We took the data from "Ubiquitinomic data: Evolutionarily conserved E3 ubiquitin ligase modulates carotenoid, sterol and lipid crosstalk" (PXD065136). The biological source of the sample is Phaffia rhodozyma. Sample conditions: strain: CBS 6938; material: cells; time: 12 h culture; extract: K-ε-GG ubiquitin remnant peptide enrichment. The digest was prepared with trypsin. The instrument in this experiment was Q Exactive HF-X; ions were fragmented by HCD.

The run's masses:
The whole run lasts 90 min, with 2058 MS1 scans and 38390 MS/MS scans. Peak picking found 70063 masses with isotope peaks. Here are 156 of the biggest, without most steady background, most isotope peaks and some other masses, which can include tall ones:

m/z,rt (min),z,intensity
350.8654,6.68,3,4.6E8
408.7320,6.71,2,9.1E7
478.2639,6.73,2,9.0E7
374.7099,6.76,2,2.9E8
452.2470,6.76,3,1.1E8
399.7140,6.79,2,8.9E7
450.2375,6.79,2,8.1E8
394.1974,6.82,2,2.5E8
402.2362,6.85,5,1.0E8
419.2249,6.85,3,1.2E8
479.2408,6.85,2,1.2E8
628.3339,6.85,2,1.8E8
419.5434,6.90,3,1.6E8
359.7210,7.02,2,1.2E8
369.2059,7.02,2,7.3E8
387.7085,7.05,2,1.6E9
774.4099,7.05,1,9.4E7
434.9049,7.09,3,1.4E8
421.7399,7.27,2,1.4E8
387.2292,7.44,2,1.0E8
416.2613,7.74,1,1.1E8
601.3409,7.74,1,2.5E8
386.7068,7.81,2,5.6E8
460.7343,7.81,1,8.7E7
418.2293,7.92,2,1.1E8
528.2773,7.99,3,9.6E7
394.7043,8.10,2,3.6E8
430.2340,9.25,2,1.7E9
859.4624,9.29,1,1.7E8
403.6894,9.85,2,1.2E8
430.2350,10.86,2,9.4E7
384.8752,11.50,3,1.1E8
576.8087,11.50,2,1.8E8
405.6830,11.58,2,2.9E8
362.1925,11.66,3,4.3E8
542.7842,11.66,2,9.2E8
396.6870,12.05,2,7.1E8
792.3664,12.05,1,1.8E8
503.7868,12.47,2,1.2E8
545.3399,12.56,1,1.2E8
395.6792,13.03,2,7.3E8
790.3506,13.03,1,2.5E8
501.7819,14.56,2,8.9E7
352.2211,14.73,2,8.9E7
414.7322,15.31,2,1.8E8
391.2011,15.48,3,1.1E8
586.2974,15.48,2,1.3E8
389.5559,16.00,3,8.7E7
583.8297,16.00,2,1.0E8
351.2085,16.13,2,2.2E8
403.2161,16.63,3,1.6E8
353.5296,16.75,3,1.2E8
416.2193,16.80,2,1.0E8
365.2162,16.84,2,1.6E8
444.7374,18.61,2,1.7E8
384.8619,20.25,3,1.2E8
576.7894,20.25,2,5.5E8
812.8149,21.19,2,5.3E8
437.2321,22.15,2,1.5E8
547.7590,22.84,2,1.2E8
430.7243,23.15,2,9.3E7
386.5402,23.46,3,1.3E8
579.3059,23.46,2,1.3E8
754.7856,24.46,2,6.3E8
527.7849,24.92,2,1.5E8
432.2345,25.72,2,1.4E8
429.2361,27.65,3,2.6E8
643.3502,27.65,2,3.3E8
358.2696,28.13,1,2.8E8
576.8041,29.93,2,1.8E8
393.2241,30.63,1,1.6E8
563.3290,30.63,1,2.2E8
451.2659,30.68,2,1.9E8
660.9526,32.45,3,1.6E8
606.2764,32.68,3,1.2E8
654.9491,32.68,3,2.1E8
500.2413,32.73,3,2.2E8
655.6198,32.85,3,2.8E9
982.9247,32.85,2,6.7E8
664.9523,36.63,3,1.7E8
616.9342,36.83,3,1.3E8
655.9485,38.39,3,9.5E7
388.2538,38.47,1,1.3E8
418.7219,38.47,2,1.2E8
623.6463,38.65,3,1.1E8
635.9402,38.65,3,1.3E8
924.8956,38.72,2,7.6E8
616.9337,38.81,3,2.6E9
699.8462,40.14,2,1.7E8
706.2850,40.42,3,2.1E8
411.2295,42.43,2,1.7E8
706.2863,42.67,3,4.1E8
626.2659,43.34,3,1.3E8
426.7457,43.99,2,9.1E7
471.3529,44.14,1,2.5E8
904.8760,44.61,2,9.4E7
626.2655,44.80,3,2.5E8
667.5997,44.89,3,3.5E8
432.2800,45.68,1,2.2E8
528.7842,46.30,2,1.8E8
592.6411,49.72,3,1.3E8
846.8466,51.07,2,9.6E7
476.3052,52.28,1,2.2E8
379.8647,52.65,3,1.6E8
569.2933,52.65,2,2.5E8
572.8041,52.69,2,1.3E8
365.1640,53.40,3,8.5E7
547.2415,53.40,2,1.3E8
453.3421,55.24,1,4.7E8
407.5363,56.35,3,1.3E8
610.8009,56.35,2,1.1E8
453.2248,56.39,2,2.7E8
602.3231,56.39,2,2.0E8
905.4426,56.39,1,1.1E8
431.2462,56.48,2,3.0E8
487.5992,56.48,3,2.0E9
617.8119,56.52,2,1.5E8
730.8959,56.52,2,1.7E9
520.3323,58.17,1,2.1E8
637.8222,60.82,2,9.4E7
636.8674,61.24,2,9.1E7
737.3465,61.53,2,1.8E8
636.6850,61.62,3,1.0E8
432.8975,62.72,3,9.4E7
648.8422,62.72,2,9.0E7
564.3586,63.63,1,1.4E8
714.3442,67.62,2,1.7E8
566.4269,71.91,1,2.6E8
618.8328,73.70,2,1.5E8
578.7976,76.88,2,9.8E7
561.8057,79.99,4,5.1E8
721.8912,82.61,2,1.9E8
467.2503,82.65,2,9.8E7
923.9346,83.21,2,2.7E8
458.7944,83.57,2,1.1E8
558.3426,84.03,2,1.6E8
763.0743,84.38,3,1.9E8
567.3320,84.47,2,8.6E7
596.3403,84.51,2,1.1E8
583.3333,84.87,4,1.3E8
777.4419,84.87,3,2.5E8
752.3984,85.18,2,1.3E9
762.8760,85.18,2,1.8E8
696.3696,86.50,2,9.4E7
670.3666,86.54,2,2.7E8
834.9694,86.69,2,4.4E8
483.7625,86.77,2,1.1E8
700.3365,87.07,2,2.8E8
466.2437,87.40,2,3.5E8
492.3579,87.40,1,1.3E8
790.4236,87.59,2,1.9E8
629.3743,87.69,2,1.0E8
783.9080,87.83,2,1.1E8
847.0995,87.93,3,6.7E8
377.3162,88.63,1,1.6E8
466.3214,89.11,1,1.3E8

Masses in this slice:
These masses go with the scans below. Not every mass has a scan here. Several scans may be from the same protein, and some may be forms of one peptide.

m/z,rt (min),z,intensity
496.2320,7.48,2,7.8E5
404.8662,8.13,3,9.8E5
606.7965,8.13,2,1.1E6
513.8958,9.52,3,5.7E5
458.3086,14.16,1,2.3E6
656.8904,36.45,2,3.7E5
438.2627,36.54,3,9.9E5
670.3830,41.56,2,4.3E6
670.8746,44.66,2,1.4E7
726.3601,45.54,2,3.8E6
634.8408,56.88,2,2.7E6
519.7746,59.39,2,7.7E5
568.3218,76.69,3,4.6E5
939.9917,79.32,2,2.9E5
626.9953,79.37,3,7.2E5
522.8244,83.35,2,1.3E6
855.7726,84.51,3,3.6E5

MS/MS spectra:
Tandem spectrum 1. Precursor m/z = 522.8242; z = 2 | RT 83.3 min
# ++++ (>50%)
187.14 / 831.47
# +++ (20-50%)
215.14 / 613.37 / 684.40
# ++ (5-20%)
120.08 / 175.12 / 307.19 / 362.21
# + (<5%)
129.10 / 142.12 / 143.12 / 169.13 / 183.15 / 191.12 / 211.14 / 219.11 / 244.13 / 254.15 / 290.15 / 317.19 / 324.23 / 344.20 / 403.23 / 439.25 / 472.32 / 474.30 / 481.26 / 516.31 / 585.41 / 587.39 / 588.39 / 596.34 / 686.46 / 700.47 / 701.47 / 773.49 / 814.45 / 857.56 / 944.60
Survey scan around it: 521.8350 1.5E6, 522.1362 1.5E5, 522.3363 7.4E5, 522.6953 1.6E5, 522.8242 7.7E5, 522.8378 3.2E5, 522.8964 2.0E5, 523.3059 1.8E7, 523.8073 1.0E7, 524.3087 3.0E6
Top hit: ASLSTLALLR (0.90)
From: assimilatory sulfite reductase (NADPH) (A0A0F7SFS4, Phaffia rhodozyma)
Labelled peaks:
* 175.12 = y(1) +R
* 472.32 = y(4) +ALL
* 585.41 = y(5) +L
* 686.46 = y(6) +T
* 773.49 = y(7) +S
* 254.15 = b(3)-H2O
Apparently also in the isolation window: TIFAPLIDR [z=2] - b(2) 215.14, y(2) 290.15, b(3) 362.21, y(3) 403.23, y(4) 516.31, y(5) 613.37, y(6) 684.40, y(7) 831.47

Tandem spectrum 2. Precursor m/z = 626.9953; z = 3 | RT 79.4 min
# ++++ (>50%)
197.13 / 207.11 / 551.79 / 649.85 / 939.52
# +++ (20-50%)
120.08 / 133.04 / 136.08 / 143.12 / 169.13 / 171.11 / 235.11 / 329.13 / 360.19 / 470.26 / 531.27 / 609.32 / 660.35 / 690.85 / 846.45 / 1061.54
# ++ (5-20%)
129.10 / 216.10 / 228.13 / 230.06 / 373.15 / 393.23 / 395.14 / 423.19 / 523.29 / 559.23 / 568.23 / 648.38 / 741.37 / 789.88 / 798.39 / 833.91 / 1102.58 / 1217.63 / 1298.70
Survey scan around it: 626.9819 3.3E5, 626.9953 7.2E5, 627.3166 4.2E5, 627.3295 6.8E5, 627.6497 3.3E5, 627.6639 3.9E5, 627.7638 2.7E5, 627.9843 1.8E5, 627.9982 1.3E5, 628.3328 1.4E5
Top hit: GLINTYGVSQSVHSAFAK (0.99)
From: assimilatory sulfite reductase (NADPH) (A0A0F7SFS4, Phaffia rhodozyma)
Labelled peaks:
* 523.29 = y(5)
* 660.35 = y(6) +H
* 846.45 = y(8) +SV
* 1061.54 = y(10) +SQ
* 531.27 = y(10)(2+)
* 1217.63 = y(12) +GV
* 609.32 = y(12)(2+)
* 690.85 = y(13)(2+) +Y
* 741.37 = y(14)(2+) +T
* 798.39 = y(15)(2+) +N
* 171.11 = b(2) +GL
* 129.10 = y(1)-H2O
* 789.88 = y(15)-NH3(2+)
* 143.12 = a(2)
* 120.08 = imm F
* 136.08 = imm Y

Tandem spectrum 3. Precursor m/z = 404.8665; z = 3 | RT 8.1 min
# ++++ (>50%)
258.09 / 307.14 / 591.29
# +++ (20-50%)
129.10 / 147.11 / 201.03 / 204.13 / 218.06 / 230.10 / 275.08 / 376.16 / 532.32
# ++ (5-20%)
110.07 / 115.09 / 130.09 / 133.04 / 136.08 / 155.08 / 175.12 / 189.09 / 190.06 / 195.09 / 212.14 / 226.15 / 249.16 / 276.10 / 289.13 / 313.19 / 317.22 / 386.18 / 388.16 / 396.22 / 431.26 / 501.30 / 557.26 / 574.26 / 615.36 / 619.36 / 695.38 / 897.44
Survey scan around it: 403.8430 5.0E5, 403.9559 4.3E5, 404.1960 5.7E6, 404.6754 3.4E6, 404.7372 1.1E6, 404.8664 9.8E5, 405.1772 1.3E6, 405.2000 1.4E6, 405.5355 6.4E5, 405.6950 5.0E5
Top hit: VSEDGSHPVGTK (0.90)
From: Allergen (A0A0F7SFI8, Phaffia rhodozyma)
Labelled peaks:
* 147.11 = y(1) +K
* 501.30 = y(5)
* 897.44 = y(9)
* 557.26 = y(11)(2+) +SE
* 129.10 = y(1)-H2O
* 130.09 = y(1)-NH3
* 110.07 = imm H

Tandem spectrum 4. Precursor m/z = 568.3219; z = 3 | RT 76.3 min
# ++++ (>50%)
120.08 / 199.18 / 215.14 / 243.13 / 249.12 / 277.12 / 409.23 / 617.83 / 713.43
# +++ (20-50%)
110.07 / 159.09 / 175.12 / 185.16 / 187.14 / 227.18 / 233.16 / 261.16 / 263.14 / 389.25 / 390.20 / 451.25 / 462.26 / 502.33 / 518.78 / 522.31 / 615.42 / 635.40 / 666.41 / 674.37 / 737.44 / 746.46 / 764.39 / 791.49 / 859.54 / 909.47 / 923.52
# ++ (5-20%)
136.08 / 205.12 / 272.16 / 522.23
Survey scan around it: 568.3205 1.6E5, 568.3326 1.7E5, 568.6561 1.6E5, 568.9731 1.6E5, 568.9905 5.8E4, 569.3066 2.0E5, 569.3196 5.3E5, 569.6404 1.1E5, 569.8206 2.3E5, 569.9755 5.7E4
Top hit: IEILPTHADPGLIASR (0.90)
From: assimilatory sulfite reductase (NADPH) (A0A0F7SFS4, Phaffia rhodozyma)
Labelled peaks:
* 175.12 = y(1) +R
* 713.43 = y(7)
* 518.78 = y(10)(2+) +HAD
* 617.83 = y(12)(2+) +PT
* 674.37 = y(13)(2+) +L
* 243.13 = b(2) +IE
* 215.14 = a(2)
* 272.16 = int. IAS
* 522.23 = int. PTHAD
* 110.07 = imm H

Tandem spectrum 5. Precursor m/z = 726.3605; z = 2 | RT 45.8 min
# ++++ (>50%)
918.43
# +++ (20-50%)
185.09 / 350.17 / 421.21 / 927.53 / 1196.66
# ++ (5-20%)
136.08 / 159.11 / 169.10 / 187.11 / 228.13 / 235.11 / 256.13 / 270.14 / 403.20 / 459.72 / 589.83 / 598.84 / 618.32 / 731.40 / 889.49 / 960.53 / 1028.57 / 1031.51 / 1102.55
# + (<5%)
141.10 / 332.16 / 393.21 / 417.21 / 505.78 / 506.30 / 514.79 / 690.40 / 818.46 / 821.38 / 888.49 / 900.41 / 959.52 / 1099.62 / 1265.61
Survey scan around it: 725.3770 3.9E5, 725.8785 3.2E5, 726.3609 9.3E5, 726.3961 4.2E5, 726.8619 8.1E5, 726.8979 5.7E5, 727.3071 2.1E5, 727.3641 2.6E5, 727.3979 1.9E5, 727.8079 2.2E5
Top hit: SVYALPSSSNSSPR (0.90)
From: assimilatory sulfite reductase (NADPH) (A0A0F7SFS4, Phaffia rhodozyma)
Labelled peaks:
* 821.38 = y(8)
* 918.43 = y(9) +P
* 459.72 = y(9)(2+)
* 1031.51 = y(10) +L
* 1102.55 = y(11) +A
* 1265.61 = y(12) +Y
* 187.11 = b(2) +SV
* 350.17 = b(3) +Y
* 421.21 = b(4) +A
* 900.41 = y(9)-H2O
* 169.10 = b(2)-H2O
* 332.16 = b(3)-H2O
* 403.20 = b(4)-H2O
* 159.11 = a(2)
* 393.21 = a(4)
* 185.09 = int. PS
* 235.11 = int. YA
* 136.08 = imm Y

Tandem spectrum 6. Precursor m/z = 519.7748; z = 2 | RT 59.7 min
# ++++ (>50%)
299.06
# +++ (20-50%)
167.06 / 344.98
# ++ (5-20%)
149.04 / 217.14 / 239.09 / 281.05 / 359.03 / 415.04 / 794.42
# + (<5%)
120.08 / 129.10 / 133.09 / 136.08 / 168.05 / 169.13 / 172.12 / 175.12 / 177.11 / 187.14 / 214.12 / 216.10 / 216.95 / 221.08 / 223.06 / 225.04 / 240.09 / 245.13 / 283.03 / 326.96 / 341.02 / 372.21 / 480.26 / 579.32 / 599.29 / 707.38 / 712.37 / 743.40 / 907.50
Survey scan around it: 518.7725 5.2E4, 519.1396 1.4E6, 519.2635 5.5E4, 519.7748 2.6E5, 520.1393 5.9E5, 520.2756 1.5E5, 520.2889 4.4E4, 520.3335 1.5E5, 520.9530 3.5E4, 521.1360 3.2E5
Top hit: MLSQVFGTR (0.90)
From: assimilatory sulfite reductase (NADPH) (A0A0F7SFS4, Phaffia rhodozyma)
Labelled peaks:
* 175.12 = y(1) +R
* 480.26 = y(4) +FGT
* 579.32 = y(5) +V
* 707.38 = y(6) +Q
* 794.42 = y(7) +S
* 907.50 = y(8) +L
* 245.13 = b(2) +ML
* 217.14 = a(2)
* 120.08 = imm F

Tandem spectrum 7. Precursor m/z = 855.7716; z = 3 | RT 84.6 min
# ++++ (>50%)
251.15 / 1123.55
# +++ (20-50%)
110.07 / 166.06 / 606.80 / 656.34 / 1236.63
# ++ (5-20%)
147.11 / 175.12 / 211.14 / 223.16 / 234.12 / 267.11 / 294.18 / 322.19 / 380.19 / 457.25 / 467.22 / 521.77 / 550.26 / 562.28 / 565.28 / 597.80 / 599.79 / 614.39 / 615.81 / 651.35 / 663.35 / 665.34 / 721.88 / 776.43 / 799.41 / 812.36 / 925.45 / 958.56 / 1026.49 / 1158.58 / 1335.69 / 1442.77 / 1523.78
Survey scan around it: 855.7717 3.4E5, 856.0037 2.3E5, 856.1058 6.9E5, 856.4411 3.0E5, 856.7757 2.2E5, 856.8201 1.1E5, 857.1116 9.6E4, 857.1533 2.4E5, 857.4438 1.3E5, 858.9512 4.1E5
Top hit: IHESPIVHESTVLPTLTMEEFR (0.99)
From: Allergen (A0A0F7SFI8, Phaffia rhodozyma)
Labelled peaks:
* 175.12 = y(1) +R
* 322.19 = y(2) +F
* 812.36 = y(6)
* 925.45 = y(7) +L
* 1026.49 = y(8) +T
* 1123.55 = y(9) +P
* 562.28 = y(9)(2+)
* 1236.63 = y(10) +L
* 1335.69 = y(11) +V
* 1523.78 = y(13) +ST
* 251.15 = b(2) +IH
* 380.19 = b(3) +E
* 467.22 = b(4) +S
* 776.43 = b(7) +PIV
* 457.25 = b(8)(2+) +H
* 521.77 = b(9)(2+) +E
* 565.28 = b(10)(2+) +S
* 615.81 = b(11)(2+) +T
* 665.34 = b(12)(2+) +V
* 1442.77 = b(13) +L
* 721.88 = b(13)(2+)
* 606.80 = b(11)-H2O(2+)
* 656.34 = b(12)-H2O(2+)
* 223.16 = a(2)
* 211.14 = int. PI
* 267.11 = int. HE
* 663.35 = int. PIVHES
* 110.07 = imm H

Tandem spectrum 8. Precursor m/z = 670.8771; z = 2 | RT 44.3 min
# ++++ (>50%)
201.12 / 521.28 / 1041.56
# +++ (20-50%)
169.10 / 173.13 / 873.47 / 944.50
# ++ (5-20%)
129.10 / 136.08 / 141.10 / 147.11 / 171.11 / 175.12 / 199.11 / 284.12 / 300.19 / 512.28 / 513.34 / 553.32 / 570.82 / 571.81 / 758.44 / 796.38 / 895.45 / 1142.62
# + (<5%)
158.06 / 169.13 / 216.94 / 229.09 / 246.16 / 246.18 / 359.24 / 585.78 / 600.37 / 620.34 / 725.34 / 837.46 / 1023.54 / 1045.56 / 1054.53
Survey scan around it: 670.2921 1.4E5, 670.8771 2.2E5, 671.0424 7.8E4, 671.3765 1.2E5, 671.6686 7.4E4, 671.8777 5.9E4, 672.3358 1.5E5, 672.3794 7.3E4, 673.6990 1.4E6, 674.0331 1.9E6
Top hit: TVVPAN(+0.98)GTSPVAVK (0.99)
From: Allergen (A0A0F7SFI8, Phaffia rhodozyma)
Labelled peaks:
* 147.11 = y(1) +K
* 246.18 = y(2) +V
* 513.34 = y(5) +PVA
* 600.37 = y(6) +S
* 758.44 = y(8) +GT
* 873.47 = y(9) +N(+0.98)
* 944.50 = y(10) +A
* 1041.56 = y(11) +P
* 521.28 = y(11)(2+)
* 570.82 = y(12)(2+) +V
* 201.12 = b(2) +TV
* 300.19 = b(3) +V
* 129.10 = y(1)-H2O
* 1023.54 = y(11)-H2O
* 512.28 = y(11)-H2O(2+)
* 173.13 = a(2)
* 141.10 = int. PA-CO
* 169.10 = int. PA
* 171.11 = int. VA
* 284.12 = int. PAN(+0.98)

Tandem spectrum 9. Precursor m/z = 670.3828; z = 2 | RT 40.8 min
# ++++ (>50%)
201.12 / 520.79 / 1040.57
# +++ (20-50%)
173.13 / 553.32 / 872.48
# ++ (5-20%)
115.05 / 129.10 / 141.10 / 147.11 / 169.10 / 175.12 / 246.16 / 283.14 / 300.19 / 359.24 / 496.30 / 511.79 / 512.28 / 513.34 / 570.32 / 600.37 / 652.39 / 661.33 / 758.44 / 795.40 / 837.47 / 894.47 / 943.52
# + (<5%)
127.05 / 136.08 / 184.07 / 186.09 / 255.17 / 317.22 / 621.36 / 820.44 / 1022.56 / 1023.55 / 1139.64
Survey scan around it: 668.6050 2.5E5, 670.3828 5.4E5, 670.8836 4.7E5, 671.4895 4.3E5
Compared with scan 8, this peptide measures about 0.99 Da lighter. Recurring here: scan 8's b(2), b(3), y(1), y(5), y(6) and y(8). Moved by the same mass, divided by the ion's charge: that scan's y(9) to 872.48, y(10) to 943.52, y(11) to 1040.57, y(11)(2+) to 520.79, y(12)(2+) to 570.32.
Top hit: TVVPANGTSPVAVK (0.99)
From: Allergen (A0A0F7SFI8, Phaffia rhodozyma)
Labelled peaks:
* 147.11 = y(1) +K
* 317.22 = y(3) +AV
* 513.34 = y(5) +PV
* 600.37 = y(6) +S
* 758.44 = y(8) +GT
* 872.48 = y(9) +N
* 943.52 = y(10) +A
* 1040.57 = y(11) +P
* 520.79 = y(11)(2+)
* 1139.64 = y(12) +V
* 570.32 = y(12)(2+)
* 201.12 = b(2) +TV
* 300.19 = b(3) +V
* 1023.55 = b(11)
* 129.10 = y(1)-H2O
* 1022.56 = y(11)-H2O
* 511.79 = y(11)-H2O(2+)
* 512.28 = y(11)-NH3(2+)
* 173.13 = a(2)
* 141.10 = int. PA-CO
* 169.10 = int. PA
* 186.09 = int. AN
* 283.14 = int. PAN

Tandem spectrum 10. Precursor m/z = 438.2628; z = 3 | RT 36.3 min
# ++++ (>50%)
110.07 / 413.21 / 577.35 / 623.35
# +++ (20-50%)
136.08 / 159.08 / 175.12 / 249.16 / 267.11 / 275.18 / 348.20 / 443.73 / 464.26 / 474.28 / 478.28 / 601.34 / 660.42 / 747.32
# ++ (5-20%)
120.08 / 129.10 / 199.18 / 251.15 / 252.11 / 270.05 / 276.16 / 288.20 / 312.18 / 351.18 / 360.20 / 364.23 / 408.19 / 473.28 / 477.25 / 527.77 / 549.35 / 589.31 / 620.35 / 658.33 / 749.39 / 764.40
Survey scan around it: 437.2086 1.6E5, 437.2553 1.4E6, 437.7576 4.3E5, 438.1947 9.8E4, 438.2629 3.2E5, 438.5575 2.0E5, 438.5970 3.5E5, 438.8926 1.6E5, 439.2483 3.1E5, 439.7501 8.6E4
Top hit: IIHNVIPIHEK (0.99)
From: Allergen (A0A0F7SFI8, Phaffia rhodozyma)
Labelled peaks:
* 276.16 = y(2) +EK
* 413.21 = y(3) +H
* 623.35 = y(5) +PI
* 312.18 = y(5)(2+)
* 364.23 = b(3) +IIH
* 478.28 = b(4) +N
* 577.35 = b(5) +V
* 129.10 = y(1)-H2O
* 199.18 = a(2)
* 549.35 = a(5)
* 348.20 = int. PIH
* 351.18 = int. HNV
* 464.26 = int. IHNV
* 477.25 = int. PIHE
* 110.07 = imm H
Apparently also in the isolation window: TGTPAHEFLANR [z=3] - b(2) 159.08, y(1) 175.12, y(3) 360.20, y(4) 473.28, y(5) 620.35, y(6) 749.39

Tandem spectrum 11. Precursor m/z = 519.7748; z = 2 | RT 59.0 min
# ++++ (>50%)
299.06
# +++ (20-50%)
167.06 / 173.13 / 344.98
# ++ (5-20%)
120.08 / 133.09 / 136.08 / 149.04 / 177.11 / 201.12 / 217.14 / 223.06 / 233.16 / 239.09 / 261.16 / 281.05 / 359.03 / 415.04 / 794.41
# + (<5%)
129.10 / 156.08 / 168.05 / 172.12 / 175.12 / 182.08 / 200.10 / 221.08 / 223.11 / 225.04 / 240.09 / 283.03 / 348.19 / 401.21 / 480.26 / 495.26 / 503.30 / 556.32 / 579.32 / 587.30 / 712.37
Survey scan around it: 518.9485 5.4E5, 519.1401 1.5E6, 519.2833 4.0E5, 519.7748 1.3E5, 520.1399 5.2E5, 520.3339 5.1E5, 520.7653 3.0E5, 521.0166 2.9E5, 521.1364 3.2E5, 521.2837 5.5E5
Same precursor as scan 6. Shared peaks include that scan's y(1), y(4), y(5) and y(7).
Top hit: MLSQVFGTR (0.90)
From: assimilatory sulfite reductase (NADPH) (A0A0F7SFS4, Phaffia rhodozyma)
Labelled peaks:
* 175.12 = y(1) +R
* 480.26 = y(4) +FGT
* 579.32 = y(5) +V
* 794.41 = y(7) +SQ
* 217.14 = a(2)
* 120.08 = imm F

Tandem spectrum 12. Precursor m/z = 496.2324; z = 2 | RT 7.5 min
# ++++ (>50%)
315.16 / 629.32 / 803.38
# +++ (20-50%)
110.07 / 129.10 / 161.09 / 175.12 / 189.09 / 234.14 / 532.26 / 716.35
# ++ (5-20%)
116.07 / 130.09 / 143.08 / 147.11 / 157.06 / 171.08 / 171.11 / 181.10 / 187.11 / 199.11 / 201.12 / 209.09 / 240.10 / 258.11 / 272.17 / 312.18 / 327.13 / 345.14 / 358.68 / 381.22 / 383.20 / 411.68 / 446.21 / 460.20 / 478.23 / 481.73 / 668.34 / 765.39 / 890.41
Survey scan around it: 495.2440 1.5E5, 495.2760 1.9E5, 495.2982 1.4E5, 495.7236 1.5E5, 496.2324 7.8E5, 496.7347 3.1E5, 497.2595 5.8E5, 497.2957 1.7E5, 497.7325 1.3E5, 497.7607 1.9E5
Top hit: TSSSPGYHR (0.99)
From: WD40/YVTN repeat-like-containing domain (A0A0F7SN23, Phaffia rhodozyma)
Labelled peaks:
* 175.12 = y(1) +R
* 312.18 = y(2) +H
* 532.26 = y(4) +GY
* 629.32 = y(5) +P
* 315.16 = y(5)(2+)
* 716.35 = y(6) +S
* 358.68 = y(6)(2+)
* 803.38 = y(7) +S
* 890.41 = y(8) +S
* 189.09 = b(2) +TS
* 460.20 = b(5) +SSP
* 171.08 = b(2)-H2O
* 258.11 = b(3)-H2O
* 345.14 = b(4)-H2O
* 161.09 = a(2)
* 110.07 = imm H

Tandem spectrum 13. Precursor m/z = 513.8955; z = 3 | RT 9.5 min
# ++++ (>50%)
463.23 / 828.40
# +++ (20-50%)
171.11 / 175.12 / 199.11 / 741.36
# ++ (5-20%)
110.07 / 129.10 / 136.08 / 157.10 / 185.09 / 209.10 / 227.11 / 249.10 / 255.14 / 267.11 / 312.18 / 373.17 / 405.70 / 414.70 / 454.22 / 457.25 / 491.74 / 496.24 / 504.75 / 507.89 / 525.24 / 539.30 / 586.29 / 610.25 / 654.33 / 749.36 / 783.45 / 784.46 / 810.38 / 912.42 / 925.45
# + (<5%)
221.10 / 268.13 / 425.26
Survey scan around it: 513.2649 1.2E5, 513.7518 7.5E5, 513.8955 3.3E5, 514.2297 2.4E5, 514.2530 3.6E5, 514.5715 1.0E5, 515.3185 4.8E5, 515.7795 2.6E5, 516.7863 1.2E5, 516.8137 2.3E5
Top hit: EHSHHYYEGQPR (0.99)
From: Allergen (A0A0F7SFI8, Phaffia rhodozyma)
Labelled peaks:
* 175.12 = y(1) +R
* 457.25 = y(4) +GQP
* 586.29 = y(5) +E
* 749.36 = y(6) +Y
* 912.42 = y(7) +Y
* 525.24 = y(8)(2+) +H
* 267.11 = b(2) +EH
* 255.14 = y(2)-NH3
* 249.10 = b(2)-H2O
* 610.25 = b(5)-H2O
* 507.89 = prec-H2O(3+)
* 110.07 = imm H
* 136.08 = imm Y
Apparently also in the isolation window: TPSSDNIHR [z=2] - b(2) 199.11, y(2) 312.18, y(3) 425.26, y(4) 539.30, y(5) 654.33, y(6) 741.36, y(7) 828.40, y(8) 925.45

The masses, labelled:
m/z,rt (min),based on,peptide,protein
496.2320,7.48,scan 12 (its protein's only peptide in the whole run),TSSSPGYHR,WD40/YVTN repeat-like-containing domain (A0A0F7SN23) (rests on one peptide)
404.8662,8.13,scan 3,VSEDGSHPVGTK,Allergen (A0A0F7SFI8)
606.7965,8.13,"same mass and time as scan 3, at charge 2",VSEDGSHPVGTK,Allergen (A0A0F7SFI8)
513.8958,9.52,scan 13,EHSHHYYEGQPR,Allergen (A0A0F7SFI8)
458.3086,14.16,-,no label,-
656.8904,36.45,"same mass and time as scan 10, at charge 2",IIHNVIPIHEK,Allergen (A0A0F7SFI8)
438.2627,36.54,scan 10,IIHNVIPIHEK,Allergen (A0A0F7SFI8)
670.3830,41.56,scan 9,TVVPANGTSPVAVK,Allergen (A0A0F7SFI8)
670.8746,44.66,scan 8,TVVPAN(+0.98)GTSPVAVK,Allergen (A0A0F7SFI8)
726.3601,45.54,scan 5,SVYALPSSSNSSPR,assimilatory sulfite reductase (NADPH) (A0A0F7SFS4)
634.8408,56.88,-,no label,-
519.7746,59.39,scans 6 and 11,MLSQVFGTR,assimilatory sulfite reductase (NADPH) (A0A0F7SFS4)
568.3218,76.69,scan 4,IEILPTHADPGLIASR,assimilatory sulfite reductase (NADPH) (A0A0F7SFS4)
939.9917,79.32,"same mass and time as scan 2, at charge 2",GLINTYGVSQSVHSAFAK,assimilatory sulfite reductase (NADPH) (A0A0F7SFS4)
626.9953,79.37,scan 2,GLINTYGVSQSVHSAFAK,assimilatory sulfite reductase (NADPH) (A0A0F7SFS4)
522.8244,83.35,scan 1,ASLSTLALLR,assimilatory sulfite reductase (NADPH) (A0A0F7SFS4)
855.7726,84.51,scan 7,IHESPIVHESTVLPTLTMEEFR,Allergen (A0A0F7SFI8)

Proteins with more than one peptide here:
- Scans 1, 2, 4, 5, 6 and 11: 5 peptides of assimilatory sulfite reductase (NADPH) (A0A0F7SFS4, Phaffia rhodozyma). These scans cover residues 26-55, 193-202, 364-372 and 415-432 of its 1424 residues.
- Scans 3, 7, 8, 9, 10 and 13: 5 peptides of Allergen (A0A0F7SFI8, Phaffia rhodozyma). These scans cover residues 148-180 and 195-232 of its 236 residues.